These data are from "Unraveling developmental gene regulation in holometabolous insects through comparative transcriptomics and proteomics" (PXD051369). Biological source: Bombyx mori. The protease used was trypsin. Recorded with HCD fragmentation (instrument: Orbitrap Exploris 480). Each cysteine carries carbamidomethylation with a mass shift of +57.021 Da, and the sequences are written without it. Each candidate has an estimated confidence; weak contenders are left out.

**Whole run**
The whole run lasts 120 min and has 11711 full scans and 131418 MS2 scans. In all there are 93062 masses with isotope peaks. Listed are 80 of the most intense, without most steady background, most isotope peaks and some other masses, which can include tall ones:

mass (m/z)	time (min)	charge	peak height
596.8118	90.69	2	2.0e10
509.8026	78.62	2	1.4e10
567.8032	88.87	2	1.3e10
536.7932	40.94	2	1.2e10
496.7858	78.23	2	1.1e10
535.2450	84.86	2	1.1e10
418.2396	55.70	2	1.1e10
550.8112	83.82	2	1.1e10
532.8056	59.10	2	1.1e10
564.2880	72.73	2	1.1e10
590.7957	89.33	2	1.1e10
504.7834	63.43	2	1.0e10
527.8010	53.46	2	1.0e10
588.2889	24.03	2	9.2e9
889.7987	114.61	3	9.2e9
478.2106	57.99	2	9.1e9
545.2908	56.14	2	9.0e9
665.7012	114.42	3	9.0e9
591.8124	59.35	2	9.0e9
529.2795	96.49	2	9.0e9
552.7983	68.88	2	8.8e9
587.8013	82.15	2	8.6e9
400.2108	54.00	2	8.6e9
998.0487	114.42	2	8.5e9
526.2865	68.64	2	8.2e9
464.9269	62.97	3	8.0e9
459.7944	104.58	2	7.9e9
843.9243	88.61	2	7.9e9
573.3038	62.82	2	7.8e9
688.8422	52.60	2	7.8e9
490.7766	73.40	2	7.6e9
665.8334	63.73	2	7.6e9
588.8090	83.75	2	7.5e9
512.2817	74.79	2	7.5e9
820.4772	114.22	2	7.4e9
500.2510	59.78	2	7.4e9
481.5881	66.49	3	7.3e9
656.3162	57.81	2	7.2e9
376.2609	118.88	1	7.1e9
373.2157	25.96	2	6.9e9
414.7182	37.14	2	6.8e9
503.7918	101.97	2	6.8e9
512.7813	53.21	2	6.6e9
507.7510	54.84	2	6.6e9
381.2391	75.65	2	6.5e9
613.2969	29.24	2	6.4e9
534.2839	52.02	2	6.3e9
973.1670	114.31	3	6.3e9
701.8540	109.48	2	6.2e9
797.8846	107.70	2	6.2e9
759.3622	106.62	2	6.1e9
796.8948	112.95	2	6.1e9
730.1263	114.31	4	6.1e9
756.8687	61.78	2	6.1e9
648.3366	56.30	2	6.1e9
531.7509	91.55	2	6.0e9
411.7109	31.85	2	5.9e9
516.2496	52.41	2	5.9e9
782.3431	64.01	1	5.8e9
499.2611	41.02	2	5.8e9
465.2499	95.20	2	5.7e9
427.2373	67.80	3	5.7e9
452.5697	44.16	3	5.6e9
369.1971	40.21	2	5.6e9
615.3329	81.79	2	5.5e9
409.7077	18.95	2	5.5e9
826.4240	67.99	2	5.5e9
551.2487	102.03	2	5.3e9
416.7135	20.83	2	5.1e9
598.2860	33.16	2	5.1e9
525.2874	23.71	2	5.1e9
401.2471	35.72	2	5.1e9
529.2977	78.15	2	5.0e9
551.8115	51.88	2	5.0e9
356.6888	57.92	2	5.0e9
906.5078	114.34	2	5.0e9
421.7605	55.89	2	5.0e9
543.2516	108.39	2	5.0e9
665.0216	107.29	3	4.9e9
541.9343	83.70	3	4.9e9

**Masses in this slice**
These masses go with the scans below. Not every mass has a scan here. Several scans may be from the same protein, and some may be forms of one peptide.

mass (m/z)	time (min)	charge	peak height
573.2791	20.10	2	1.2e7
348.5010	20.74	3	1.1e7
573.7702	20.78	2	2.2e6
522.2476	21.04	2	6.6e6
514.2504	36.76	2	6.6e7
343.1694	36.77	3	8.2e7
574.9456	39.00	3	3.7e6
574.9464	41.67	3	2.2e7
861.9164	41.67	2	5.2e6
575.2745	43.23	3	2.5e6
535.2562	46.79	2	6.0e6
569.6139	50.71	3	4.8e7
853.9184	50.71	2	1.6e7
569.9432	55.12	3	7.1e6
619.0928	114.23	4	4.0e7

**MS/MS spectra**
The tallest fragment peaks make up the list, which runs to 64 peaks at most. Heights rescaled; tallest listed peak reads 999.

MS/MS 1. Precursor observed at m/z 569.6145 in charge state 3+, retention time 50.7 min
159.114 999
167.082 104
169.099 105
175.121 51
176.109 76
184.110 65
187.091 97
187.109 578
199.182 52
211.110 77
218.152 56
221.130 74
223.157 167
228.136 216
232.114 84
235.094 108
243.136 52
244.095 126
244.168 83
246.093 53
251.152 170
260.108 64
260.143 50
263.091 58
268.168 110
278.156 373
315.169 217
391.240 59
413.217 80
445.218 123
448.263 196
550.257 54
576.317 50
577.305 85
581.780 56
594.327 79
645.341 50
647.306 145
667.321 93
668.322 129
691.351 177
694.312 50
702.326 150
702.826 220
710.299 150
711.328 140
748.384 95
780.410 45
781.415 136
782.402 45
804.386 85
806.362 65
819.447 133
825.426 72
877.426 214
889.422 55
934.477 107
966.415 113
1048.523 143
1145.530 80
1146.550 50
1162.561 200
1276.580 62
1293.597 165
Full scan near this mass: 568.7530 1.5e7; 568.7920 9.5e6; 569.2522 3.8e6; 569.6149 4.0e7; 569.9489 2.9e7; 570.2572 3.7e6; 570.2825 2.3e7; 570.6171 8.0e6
Candidates, best first:
- VSVQMNNDKNEGLMK	near certain, 99%
Source protein: Vitelline membrane protein P90 (vmp90, R4I4E8)
Explained peaks: 159.114 is a2, 169.099 is b2-18, 187.109 is b2, 228.136 is int VQ, 232.114 is int QM-28, 244.095 is int NE, 246.093 is int MN, 260.108 is int QM, 260.143 is y2-18, 268.168 is b3-18, 278.156 is y2, 315.169 is int SVQ, 391.240 is y3, 448.263 is y4, 577.305 is y5, 581.780 is y10^2, 647.306 is y11^2, 691.351 is y6, 702.326 is y12-18^2, 702.826 is y12-17^2, 804.386 is y14^2, 819.447 is y7, 934.477 is y8, 1048.523 is y9, 1145.530 is y10-17, 1162.561 is y10, 1276.580 is y11-17, 1293.597 is y11

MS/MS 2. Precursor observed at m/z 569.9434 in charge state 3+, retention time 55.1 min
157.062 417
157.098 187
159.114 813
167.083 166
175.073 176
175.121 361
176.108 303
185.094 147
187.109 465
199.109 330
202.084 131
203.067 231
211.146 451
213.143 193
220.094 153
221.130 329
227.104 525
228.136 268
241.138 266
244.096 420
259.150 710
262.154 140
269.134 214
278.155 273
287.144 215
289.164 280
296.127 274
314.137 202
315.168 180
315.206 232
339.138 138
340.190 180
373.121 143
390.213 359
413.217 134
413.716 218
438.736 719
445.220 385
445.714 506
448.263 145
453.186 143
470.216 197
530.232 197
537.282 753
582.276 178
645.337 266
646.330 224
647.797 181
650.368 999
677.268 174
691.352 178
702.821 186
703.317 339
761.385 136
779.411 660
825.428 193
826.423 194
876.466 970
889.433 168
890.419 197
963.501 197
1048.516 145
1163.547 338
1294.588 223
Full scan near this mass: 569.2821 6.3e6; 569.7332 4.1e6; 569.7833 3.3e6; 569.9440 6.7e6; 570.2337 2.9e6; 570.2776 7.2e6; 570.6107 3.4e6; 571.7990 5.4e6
Relative to scan 1, the neutral mass is about 0.99 Da heavier. Recurring here: that scan's b2, y2, y4, y6 and y9. Moved by the same mass, divided by the ion's charge: scan 1's y10 to 1163.547, y10^2 to 582.276, y11 to 1294.588, y11^2 to 647.797.
Candidates, best first:
- VSVQMN[Deamidated]NDKNEGLMK	very likely, 95%
Source protein: Vitelline membrane protein P90 (vmp90, R4I4E8)
Explained peaks: 159.114 is a2, 187.109 is b2, 278.155 is y2, 448.263 is y4, 582.276 is y10^2, 647.797 is y11^2, 691.352 is y6, 702.821 is y12-18^2, 703.317 is y12-17^2, 1048.516 is y9, 1163.547 is y10, 1294.588 is y11

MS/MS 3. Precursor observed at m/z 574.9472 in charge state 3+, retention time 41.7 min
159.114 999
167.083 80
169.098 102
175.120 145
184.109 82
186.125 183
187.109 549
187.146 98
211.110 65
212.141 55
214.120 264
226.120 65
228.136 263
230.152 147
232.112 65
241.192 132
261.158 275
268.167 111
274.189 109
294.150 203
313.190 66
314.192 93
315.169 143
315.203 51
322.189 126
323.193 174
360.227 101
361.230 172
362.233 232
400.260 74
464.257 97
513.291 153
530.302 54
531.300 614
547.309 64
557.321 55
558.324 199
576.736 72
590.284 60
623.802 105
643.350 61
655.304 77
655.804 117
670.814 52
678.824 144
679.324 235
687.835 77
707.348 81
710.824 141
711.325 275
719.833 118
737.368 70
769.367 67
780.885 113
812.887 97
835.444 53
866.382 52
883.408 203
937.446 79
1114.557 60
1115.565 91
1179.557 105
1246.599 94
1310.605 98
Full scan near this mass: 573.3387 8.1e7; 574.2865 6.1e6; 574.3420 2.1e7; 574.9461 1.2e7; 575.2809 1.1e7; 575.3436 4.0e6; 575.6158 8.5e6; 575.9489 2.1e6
Against scan 1, this peptide measures about 16.00 Da heavier. The peaks in common include that scan's b2. Shifted by that mass, divided by the ion's charge: that scan's y2 to 294.150, y4 to 464.257, y6 to 707.348, y7 to 835.444, y11^2 to 655.304.
Candidates, best first:
- VSVQMNNDKNEGLM[Oxidation]K	very likely, 90%
Source protein: Vitelline membrane protein P90 (vmp90, R4I4E8)
Explained peaks: 159.114 is a2, 169.098 is b2-18, 187.109 is b2, 230.152 is y2-64, 268.167 is b3-18, 294.150 is y2, 315.169 is int SVQ, 400.260 is y4-64, 464.257 is y4, 643.350 is y6-64, 655.304 is y11^2, 655.804 is y11^2 M+1, 707.348 is y6, 710.824 is y12-17^2, 835.444 is y7, 1114.557 is y10-64

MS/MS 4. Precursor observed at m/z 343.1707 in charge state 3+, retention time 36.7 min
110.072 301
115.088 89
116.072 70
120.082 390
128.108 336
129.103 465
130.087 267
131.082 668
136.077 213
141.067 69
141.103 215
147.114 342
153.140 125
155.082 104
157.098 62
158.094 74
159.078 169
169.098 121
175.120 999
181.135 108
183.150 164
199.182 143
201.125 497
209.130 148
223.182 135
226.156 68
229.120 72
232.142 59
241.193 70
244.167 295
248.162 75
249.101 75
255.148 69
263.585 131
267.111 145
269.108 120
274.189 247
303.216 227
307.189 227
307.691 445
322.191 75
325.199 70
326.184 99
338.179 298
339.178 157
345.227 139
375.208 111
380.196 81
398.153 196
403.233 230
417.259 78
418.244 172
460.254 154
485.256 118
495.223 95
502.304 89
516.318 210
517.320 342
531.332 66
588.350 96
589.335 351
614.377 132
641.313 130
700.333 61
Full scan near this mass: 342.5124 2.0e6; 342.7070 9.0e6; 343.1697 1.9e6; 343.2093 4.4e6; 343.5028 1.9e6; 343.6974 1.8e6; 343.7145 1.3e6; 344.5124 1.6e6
Candidates, best first:
- SADIEHMPK	near certain, 99%
Source protein: Vitelline membrane protein P90 (vmp90, R4I4E8)
Explained peaks: 110.072 is immonium H, 129.103 is y1-18, 130.087 is y1-17, 131.082 is a2, 141.067 is b2-18, 147.114 is y1, 159.078 is b2, 226.156 is y2-18, 244.167 is y2, 375.208 is y3, 641.313 is y5

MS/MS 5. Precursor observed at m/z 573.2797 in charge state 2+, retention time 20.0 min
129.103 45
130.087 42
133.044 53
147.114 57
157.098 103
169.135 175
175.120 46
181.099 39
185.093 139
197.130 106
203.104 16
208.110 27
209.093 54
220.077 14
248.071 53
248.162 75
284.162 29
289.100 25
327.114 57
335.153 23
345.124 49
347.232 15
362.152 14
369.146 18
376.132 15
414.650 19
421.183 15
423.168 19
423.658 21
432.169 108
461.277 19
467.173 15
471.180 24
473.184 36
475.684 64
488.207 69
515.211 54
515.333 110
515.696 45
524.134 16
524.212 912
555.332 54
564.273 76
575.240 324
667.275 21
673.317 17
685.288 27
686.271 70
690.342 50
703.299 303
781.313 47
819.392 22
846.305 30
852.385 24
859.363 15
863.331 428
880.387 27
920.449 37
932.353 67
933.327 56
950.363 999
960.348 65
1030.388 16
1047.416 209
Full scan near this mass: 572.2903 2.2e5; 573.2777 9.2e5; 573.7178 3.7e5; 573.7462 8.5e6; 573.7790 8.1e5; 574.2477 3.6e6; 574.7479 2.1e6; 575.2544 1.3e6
Candidates, best first:
- QPTENDNVTK	very likely, 90%
Source protein: Vitelline membrane protein P90 (vmp90, R4I4E8)
Explained peaks: 129.103 is y1-18, 130.087 is y1-17, 147.114 is y1, 208.110 is b2-18, 209.093 is b2-17, 248.162 is y2, 347.232 is y3, 461.277 is y4, 564.273 is parent-18^2, 667.275 is b6-18, 673.317 is y6-17, 685.288 is b6, 690.342 is y6, 781.313 is b7-18, 819.392 is y7, 880.387 is b8-18, 920.449 is y8

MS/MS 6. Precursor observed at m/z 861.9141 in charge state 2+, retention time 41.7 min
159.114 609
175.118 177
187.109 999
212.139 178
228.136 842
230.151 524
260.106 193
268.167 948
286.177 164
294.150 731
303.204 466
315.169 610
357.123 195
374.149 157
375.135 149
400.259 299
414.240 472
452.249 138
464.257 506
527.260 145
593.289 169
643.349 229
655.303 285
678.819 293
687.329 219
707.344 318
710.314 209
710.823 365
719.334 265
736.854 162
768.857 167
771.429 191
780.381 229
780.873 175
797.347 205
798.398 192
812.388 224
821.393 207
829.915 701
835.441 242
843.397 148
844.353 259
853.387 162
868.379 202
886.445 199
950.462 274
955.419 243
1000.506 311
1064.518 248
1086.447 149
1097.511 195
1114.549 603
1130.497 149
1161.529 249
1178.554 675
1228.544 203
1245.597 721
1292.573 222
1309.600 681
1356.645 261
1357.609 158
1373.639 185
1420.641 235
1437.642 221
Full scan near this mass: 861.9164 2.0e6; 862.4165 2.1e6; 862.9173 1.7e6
Same neutral mass as scan 3, in a different charge state and at about the same time. Shared peaks include scan 3's b2, y2, y4, y6, y7 and y11^2.
Candidates, best first:
- VSVQMNNDKNEGLM[Oxidation]K	near certain, 99%
Source protein: Vitelline membrane protein P90 (vmp90, R4I4E8)
Explained peaks: 159.114 is a2, 187.109 is b2, 228.136 is int VQ, 230.151 is y2-64, 260.106 is int QM, 268.167 is b3-18, 286.177 is b3, 294.150 is y2, 315.169 is int SVQ, 374.149 is int QMN, 400.259 is y4-64, 414.240 is b4, 464.257 is y4, 527.260 is b5-18, 643.349 is y6-64, 655.303 is y11^2, 687.329 is y12-64^2, 707.344 is y6, 710.314 is y12-18^2, 710.823 is y12-17^2, 719.334 is y12^2, 768.857 is y13^2, 780.381 is y14-64^2, 812.388 is y14^2, 829.915 is parent-64^2, 835.441 is y7, 950.462 is y8, 1064.518 is y9, 1114.549 is y10-64, 1161.529 is y10-17, 1178.554 is y10, 1245.597 is y11-64, 1292.573 is y11-17, 1309.600 is y11, 1420.641 is y12-17, 1437.642 is y12

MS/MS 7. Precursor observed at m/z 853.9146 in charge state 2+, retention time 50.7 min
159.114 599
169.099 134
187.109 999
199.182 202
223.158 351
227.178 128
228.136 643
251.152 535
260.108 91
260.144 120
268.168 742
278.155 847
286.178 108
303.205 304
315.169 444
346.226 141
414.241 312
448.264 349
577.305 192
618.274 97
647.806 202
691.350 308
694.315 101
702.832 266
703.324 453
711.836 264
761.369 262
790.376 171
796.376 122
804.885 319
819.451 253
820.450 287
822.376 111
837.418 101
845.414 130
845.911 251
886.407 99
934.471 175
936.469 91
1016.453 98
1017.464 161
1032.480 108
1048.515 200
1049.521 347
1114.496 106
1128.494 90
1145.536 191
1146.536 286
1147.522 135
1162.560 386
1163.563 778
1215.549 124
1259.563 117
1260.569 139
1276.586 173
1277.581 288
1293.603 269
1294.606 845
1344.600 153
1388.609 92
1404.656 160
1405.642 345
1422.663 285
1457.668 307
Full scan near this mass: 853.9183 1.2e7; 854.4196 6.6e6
The same neutral mass as scan 1, in a different charge state and at about the same time. Shared peaks include scan 1's y4, y5, y6, y7, y8, y9, y10 and y11.
Candidates, best first:
- VSVQMNNDKNEGLMK	near certain, 99%
Source protein: Vitelline membrane protein P90 (vmp90, R4I4E8)
Explained peaks: 159.114 is a2, 169.099 is b2-18, 187.109 is b2, 260.144 is y2-18, 268.168 is b3-18, 278.155 is y2, 286.178 is b3, 315.169 is int SVQ, 414.241 is b4, 448.264 is y4, 577.305 is y5, 691.350 is y6, 819.451 is y7, 845.414 is parent-17^2, 845.911 is parent-17^2 M+1, 934.471 is y8, 1048.515 is y9, 1145.536 is y10-17, 1162.560 is y10, 1276.586 is y11-17, 1293.603 is y11

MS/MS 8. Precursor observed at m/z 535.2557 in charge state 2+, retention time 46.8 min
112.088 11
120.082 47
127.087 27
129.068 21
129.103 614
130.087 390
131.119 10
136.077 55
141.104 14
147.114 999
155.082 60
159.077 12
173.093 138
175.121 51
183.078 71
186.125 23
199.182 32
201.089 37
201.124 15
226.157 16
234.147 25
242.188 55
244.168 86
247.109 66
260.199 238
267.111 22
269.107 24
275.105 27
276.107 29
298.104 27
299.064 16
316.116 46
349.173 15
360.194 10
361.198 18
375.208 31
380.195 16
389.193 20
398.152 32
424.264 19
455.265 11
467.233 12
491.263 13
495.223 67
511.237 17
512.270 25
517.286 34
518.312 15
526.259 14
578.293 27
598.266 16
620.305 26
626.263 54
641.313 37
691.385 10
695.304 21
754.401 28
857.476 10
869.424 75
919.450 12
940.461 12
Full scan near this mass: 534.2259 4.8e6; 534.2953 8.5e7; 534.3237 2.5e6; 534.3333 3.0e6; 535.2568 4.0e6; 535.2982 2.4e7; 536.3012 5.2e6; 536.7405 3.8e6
Compared with scan 4, this peptide measures about 42.01 Da heavier. Shared peaks include that scan's y1, y2, y3 and y5. Shifted by that mass: scan 4's b2 to 201.089.
Candidates, best first:
- [Acetyl]-SADIEHMPK	very likely, 90%
Source protein: Vitelline membrane protein P90 (vmp90, R4I4E8)
Explained peaks: 129.103 is y1-18, 130.087 is y1-17, 147.114 is y1, 173.093 is a2, 183.078 is b2-18, 201.089 is b2, 226.157 is y2-18, 244.168 is y2, 267.111 is int EH, 269.107 is int HM, 298.104 is b3-18, 316.116 is b3, 375.208 is y3, 380.195 is int IEH, 398.152 is int EHM, 495.223 is int DIEH, 511.237 is int IEHM, 512.270 is y4, 641.313 is y5, 695.304 is b6, 754.401 is y6, 869.424 is y7, 940.461 is y8

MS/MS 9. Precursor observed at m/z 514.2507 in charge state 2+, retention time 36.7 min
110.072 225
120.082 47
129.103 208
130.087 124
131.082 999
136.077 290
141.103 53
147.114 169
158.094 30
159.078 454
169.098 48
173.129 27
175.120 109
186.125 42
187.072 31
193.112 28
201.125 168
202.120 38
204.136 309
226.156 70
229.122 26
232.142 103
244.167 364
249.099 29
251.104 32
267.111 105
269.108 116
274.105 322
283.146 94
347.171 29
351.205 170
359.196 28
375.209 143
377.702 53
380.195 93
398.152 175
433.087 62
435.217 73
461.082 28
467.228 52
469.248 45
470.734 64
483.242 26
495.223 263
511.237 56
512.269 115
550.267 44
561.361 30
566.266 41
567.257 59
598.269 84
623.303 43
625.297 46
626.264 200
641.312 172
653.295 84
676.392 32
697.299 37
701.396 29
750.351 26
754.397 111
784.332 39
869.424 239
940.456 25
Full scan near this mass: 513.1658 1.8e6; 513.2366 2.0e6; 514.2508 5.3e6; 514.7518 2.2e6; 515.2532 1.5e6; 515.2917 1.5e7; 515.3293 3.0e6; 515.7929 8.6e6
Same neutral mass as scan 4, at another charge and at about the same time. Recurring here: scan 4's b2, y1, y2, y3 and y5.
Candidates, best first:
- SADIEHMPK	near certain, 99%
Source protein: Vitelline membrane protein P90 (vmp90, R4I4E8)
Explained peaks: 110.072 is immonium H, 129.103 is y1-18, 130.087 is y1-17, 131.082 is a2, 147.114 is y1, 159.078 is b2, 187.072 is int AD, 201.125 is int DI-28, 226.156 is y2-18, 229.122 is int DI, 244.167 is y2, 249.099 is int EH-18, 267.111 is int EH, 269.108 is int HM, 274.105 is b3, 375.209 is y3, 377.702 is y6^2, 380.195 is int IEH, 398.152 is int EHM, 435.217 is y7^2, 470.734 is y8^2, 495.223 is int DIEH, 511.237 is int IEHM, 512.269 is y4, 623.303 is y5-18, 625.297 is a6, 641.312 is y5, 653.295 is b6, 754.397 is y6, 784.332 is b7, 869.424 is y7, 940.456 is y8

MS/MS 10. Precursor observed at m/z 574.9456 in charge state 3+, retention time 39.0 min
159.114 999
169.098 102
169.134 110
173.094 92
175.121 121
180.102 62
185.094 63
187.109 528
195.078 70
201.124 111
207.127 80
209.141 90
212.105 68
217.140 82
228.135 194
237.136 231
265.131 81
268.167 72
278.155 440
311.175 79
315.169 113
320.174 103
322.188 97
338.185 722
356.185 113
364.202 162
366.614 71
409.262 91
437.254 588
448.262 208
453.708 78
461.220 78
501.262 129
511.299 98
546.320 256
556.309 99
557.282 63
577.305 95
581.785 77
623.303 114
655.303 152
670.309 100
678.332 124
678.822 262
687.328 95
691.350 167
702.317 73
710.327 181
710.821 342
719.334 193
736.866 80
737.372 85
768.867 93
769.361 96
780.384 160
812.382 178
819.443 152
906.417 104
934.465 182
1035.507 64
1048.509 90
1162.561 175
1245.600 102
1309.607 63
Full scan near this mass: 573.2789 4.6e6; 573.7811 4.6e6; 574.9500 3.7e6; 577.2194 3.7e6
The same neutral mass as scan 6, in a different charge state, but 3 min earlier. A modification may sit on another residue here, which would move the fragments between the two sites. Shared peaks include that scan's b2, y11, y11^2, y12^2, y13^2 and y14^2.
Candidates, best first:
- VSVQM[Oxidation]NNDKNEGLMK	near certain, 99%
Source protein: Vitelline membrane protein P90 (vmp90, R4I4E8)
Explained peaks: 159.114 is a2, 169.098 is b2-18, 187.109 is b2, 228.135 is int VQ, 268.167 is b3-18, 278.155 is y2, 315.169 is int SVQ, 448.262 is y4, 577.305 is y5, 581.785 is y10^2, 623.303 is y11-64^2, 655.303 is y11^2, 687.328 is y12-64^2, 691.350 is y6, 710.327 is y12-18^2, 710.821 is y12-17^2, 719.334 is y12^2, 736.866 is y13-64^2, 737.372 is y13-64^2 M+1, 768.867 is y13^2, 780.384 is y14-64^2, 812.382 is y14^2, 819.443 is y7, 934.465 is y8, 1048.509 is y9, 1162.561 is y10, 1245.600 is y11-64, 1309.607 is y11

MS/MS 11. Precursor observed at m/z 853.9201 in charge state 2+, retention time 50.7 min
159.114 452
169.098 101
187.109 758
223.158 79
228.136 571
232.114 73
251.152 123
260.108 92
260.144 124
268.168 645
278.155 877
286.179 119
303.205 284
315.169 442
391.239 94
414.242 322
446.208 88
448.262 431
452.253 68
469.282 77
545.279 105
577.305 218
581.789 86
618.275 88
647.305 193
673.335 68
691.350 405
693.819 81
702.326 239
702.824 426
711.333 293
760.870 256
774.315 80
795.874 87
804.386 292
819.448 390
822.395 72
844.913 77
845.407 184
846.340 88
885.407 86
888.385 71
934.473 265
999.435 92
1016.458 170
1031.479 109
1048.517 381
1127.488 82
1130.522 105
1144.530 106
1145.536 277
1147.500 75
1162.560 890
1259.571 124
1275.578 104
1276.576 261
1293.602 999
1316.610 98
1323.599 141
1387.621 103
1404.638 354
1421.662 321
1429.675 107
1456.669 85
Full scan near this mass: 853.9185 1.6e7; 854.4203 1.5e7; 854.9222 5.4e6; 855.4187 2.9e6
Same neutral mass as scan 1, in a different charge state and at about the same time. The peaks in common include that scan's y7, y8, y9, y10, y10^2, y11, y11^2 and y14^2.
Candidates, best first:
- VSVQMNNDKNEGLMK	near certain, 99%
Source protein: Vitelline membrane protein P90 (vmp90, R4I4E8)
Explained peaks: 159.114 is a2, 169.098 is b2-18, 187.109 is b2, 228.136 is int VQ, 232.114 is int QM-28, 260.108 is int QM, 260.144 is y2-18, 268.168 is b3-18, 278.155 is y2, 286.179 is b3, 315.169 is int SVQ, 391.239 is y3, 414.242 is b4, 446.208 is int SVQM, 448.262 is y4, 545.279 is b5, 577.305 is y5, 581.789 is y10^2, 647.305 is y11^2, 673.335 is y6-18, 691.350 is y6, 702.326 is y12-18^2, 702.824 is y12-17^2, 711.333 is y12^2, 760.870 is y13^2, 795.874 is y14-17^2, 804.386 is y14^2, 819.448 is y7, 844.913 is parent-18^2, 845.407 is parent-17^2, 934.473 is y8, 1048.517 is y9, 1145.536 is y10-17, 1162.560 is y10, 1259.571 is b11, 1276.576 is y11-17, 1293.602 is y11, 1316.610 is b12, 1404.638 is y12-17, 1421.662 is y12, 1429.675 is b13

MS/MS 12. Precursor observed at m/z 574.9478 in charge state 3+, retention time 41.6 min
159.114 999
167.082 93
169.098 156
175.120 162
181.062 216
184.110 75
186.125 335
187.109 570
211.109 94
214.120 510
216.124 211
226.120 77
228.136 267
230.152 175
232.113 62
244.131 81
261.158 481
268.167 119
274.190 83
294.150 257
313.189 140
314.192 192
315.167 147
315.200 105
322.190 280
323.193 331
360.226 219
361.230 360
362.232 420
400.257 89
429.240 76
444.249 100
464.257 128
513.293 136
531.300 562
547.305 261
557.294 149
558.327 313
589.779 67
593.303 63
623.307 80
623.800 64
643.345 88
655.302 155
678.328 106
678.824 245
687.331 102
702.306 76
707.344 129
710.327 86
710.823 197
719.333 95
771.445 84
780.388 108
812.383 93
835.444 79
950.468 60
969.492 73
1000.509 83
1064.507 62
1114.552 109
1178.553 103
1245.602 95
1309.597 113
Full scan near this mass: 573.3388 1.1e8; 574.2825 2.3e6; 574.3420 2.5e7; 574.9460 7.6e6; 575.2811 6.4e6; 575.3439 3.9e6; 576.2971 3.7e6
The same precursor as scan 3 and at about the same time. Recurring here: that scan's b2, y2, y4, y6, y7 and y11^2.
Candidates, best first:
- VSVQMNNDKNEGLM[Oxidation]K	near certain, 99%
Source protein: Vitelline membrane protein P90 (vmp90, R4I4E8)
Explained peaks: 159.114 is a2, 169.098 is b2-18, 187.109 is b2, 230.152 is y2-64, 268.167 is b3-18, 294.150 is y2, 315.167 is int SVQ, 400.257 is y4-64, 464.257 is y4, 589.779 is y10^2, 593.303 is y5, 623.307 is y11-64^2, 643.345 is y6-64, 655.302 is y11^2, 687.331 is y12-64^2, 707.344 is y6, 710.327 is y12-18^2, 710.823 is y12-17^2, 719.333 is y12^2, 771.445 is y7-64, 780.388 is y14-64^2, 812.383 is y14^2, 835.444 is y7, 950.468 is y8, 1000.509 is y9-64, 1064.507 is y9, 1114.552 is y10-64, 1178.553 is y10, 1245.602 is y11-64, 1309.597 is y11

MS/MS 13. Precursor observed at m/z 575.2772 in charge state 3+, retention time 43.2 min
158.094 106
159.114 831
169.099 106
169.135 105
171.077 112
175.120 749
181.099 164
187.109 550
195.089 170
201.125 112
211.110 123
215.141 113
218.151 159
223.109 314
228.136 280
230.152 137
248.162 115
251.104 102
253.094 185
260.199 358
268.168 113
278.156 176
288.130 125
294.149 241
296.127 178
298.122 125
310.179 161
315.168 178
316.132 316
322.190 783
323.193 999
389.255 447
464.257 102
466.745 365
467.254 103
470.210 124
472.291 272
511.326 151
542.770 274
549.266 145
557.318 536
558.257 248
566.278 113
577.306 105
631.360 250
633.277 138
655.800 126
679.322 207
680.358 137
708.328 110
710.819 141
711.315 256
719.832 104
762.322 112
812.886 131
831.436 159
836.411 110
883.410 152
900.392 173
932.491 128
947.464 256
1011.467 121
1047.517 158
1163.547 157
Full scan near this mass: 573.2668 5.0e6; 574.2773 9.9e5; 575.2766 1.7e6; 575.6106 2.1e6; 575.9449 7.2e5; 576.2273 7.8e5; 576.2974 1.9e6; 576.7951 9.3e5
Candidates, best first:
- VSVQM[Oxidation]N[Deamidated]NDKNEGLMK	long shot, 25%
- VSVQM[Oxidation]NNDKN[Deamidated]EGLMK	long shot, 25%
- VSVQM[Oxidation]NN[Deamidated]DKNEGLMK	long shot, 20%
- something unlisted	long shot, 30%
The fragments leave the site open.
Source protein: Vitelline membrane protein P90 (vmp90, R4I4E8), if the peptide is right
Explained peaks (first sequence): 159.114 is a2, 169.099 is b2-18, 187.109 is b2, 268.168 is b3-18, 278.156 is y2, 577.306 is y5, 655.800 is y11^2, 710.819 is y12-18^2, 711.315 is y12-17^2, 719.832 is y12^2, 812.886 is y14^2, 1163.547 is y10

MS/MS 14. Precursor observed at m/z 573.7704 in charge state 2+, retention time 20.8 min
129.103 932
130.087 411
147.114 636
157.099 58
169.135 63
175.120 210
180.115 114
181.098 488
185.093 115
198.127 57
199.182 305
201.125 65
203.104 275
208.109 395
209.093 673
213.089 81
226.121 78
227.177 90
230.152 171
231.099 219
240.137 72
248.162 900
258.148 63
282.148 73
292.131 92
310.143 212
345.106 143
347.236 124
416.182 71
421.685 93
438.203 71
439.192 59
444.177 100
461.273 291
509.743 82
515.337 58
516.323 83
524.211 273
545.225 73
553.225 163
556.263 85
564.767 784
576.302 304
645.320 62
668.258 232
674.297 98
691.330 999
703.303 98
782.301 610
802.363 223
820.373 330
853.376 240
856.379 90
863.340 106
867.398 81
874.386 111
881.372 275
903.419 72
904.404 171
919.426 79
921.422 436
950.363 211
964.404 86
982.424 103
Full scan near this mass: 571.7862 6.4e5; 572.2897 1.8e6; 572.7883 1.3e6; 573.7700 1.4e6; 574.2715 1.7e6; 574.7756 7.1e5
Against scan 5, the neutral mass is about 0.98 Da heavier. The peaks in common include scan 5's y1, y2 and y4. Moved by the same mass: scan 5's y6 to 691.330, y7 to 820.373, y8 to 921.422.
Candidates, best first:
- QPTEN[Deamidated]DNVTK	near certain, 98%
Source protein: Vitelline membrane protein P90 (vmp90, R4I4E8)
Explained peaks: 129.103 is y1-18, 130.087 is y1-17, 147.114 is y1, 198.127 is a2, 201.125 is int VT, 203.104 is int TE-28, 208.109 is b2-18, 209.093 is b2-17, 213.089 is int TE-18, 226.121 is b2, 230.152 is y2-18, 231.099 is int TE, 248.162 is y2, 310.143 is b3-17, 345.106 is int N[Deamidated]DN, 438.203 is b4-18, 444.177 is int N[Deamidated]DNV, 461.273 is y4, 509.743 is y9^2, 553.225 is b5-18, 564.767 is parent-18^2, 576.302 is y5, 668.258 is b6-18, 674.297 is y6-17, 691.330 is y6, 782.301 is b7-18, 802.363 is y7-18, 820.373 is y7, 881.372 is b8-18, 903.419 is y8-18, 904.404 is y8-17, 921.422 is y8, 982.424 is b9-18

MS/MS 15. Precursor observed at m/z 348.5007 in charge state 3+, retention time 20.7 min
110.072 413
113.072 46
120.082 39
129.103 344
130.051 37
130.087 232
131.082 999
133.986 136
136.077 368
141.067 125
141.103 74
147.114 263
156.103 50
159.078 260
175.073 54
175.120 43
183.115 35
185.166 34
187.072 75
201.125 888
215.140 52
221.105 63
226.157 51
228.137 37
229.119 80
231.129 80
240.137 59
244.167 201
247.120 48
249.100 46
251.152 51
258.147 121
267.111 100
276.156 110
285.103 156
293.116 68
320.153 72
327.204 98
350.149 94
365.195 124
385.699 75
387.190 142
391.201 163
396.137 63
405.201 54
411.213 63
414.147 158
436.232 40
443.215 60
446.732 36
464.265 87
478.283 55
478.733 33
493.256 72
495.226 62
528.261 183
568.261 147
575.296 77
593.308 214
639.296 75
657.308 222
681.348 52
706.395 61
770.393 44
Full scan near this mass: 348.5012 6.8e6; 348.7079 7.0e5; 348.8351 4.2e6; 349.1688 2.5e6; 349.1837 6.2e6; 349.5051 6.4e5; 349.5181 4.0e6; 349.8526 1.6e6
Compared with scan 4, this peptide measures about 15.99 Da heavier. The peaks in common include scan 4's b2, y1 and y2. Moved by the same mass: that scan's y3 to 391.201, y5 to 657.308.
Candidates, best first:
- SADIEHM[Oxidation]PK	near certain, 99%
Source protein: Vitelline membrane protein P90 (vmp90, R4I4E8)
Explained peaks: 110.072 is immonium H, 129.103 is y1-18, 130.087 is y1-17, 131.082 is a2, 141.067 is b2-18, 147.114 is y1, 159.078 is b2, 187.072 is int AD, 201.125 is int DI-28, 226.157 is y2-18, 229.119 is int DI, 244.167 is y2, 249.100 is int EH-18, 267.111 is int EH, 285.103 is int HM[Oxidation], 320.153 is y5-18^2, 327.204 is y3-64, 385.699 is y6^2, 387.190 is b4, 391.201 is y3, 396.137 is int EHM[Oxidation]-18, 411.213 is y7-64^2, 414.147 is int EHM[Oxidation], 443.215 is y7^2, 446.732 is y8-64^2, 464.265 is y4-64, 478.733 is y8^2, 495.226 is int DIEH, 528.261 is y4, 593.308 is y5-64, 639.296 is y5-18, 657.308 is y5, 706.395 is y6-64, 770.393 is y6

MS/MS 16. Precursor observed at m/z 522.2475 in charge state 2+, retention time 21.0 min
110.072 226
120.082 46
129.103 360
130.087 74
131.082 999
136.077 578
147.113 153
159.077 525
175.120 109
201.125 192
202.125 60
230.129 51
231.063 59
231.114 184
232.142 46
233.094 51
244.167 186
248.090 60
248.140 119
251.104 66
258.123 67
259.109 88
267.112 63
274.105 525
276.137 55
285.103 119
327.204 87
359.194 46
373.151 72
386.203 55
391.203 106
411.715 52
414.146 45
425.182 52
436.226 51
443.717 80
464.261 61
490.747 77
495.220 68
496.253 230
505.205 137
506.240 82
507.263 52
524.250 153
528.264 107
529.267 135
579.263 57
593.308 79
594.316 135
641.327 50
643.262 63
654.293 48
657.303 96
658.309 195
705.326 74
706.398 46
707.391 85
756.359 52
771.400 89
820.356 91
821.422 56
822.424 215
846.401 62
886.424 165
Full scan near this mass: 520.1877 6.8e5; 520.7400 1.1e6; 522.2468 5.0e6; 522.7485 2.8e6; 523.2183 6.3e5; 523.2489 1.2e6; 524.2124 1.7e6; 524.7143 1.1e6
Same neutral mass as scan 15, at another charge and at about the same time. Shared peaks include that scan's b2, y1, y2, y3, y4 and y5.
Candidates, best first:
- SADIEHM[Oxidation]PK	near certain, 99%
Source protein: Vitelline membrane protein P90 (vmp90, R4I4E8)
Explained peaks: 110.072 is immonium H, 129.103 is y1-18, 130.087 is y1-17, 131.082 is a2, 147.113 is y1, 159.077 is b2, 244.167 is y2, 274.105 is b3, 327.204 is y3-64, 391.203 is y3, 414.146 is int EHM[Oxidation], 464.261 is y4-64, 495.220 is int DIEH, 528.264 is y4, 593.308 is y5-64, 657.303 is y5, 821.422 is y7-64

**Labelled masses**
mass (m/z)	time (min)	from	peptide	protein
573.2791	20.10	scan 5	QPTENDNVTK	vmp90
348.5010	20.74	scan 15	SADIEHM[Oxidation]PK	vmp90
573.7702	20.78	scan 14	QPTEN[Deamidated]DNVTK	vmp90
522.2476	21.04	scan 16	SADIEHM[Oxidation]PK	vmp90
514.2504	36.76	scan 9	SADIEHMPK	vmp90
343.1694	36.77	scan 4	SADIEHMPK	vmp90
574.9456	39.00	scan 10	VSVQM[Oxidation]NNDKNEGLMK	vmp90
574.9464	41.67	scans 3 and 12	VSVQMNNDKNEGLM[Oxidation]K	vmp90
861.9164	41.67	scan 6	VSVQMNNDKNEGLM[Oxidation]K	vmp90
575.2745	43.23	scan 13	VSVQM[Oxidation]N[Deamidated]NDKNEGLMK (only a guess)	vmp90, if the peptide is right
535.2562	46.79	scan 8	[Acetyl]-SADIEHMPK	vmp90
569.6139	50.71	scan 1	VSVQMNNDKNEGLMK	vmp90
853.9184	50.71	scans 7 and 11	VSVQMNNDKNEGLMK	vmp90
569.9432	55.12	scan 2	VSVQMN[Deamidated]NDKNEGLMK	vmp90
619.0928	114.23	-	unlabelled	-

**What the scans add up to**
- Scans 1, 2, 3, 4, 5, 6, 7, 8, 9, 10, 11, 12, 14, 15 and 16: 3 peptides of Vitelline membrane protein P90 (vmp90, R4I4E8). These scans cover residues 457-490 of its 719 residues. Scan 13 may belong here too.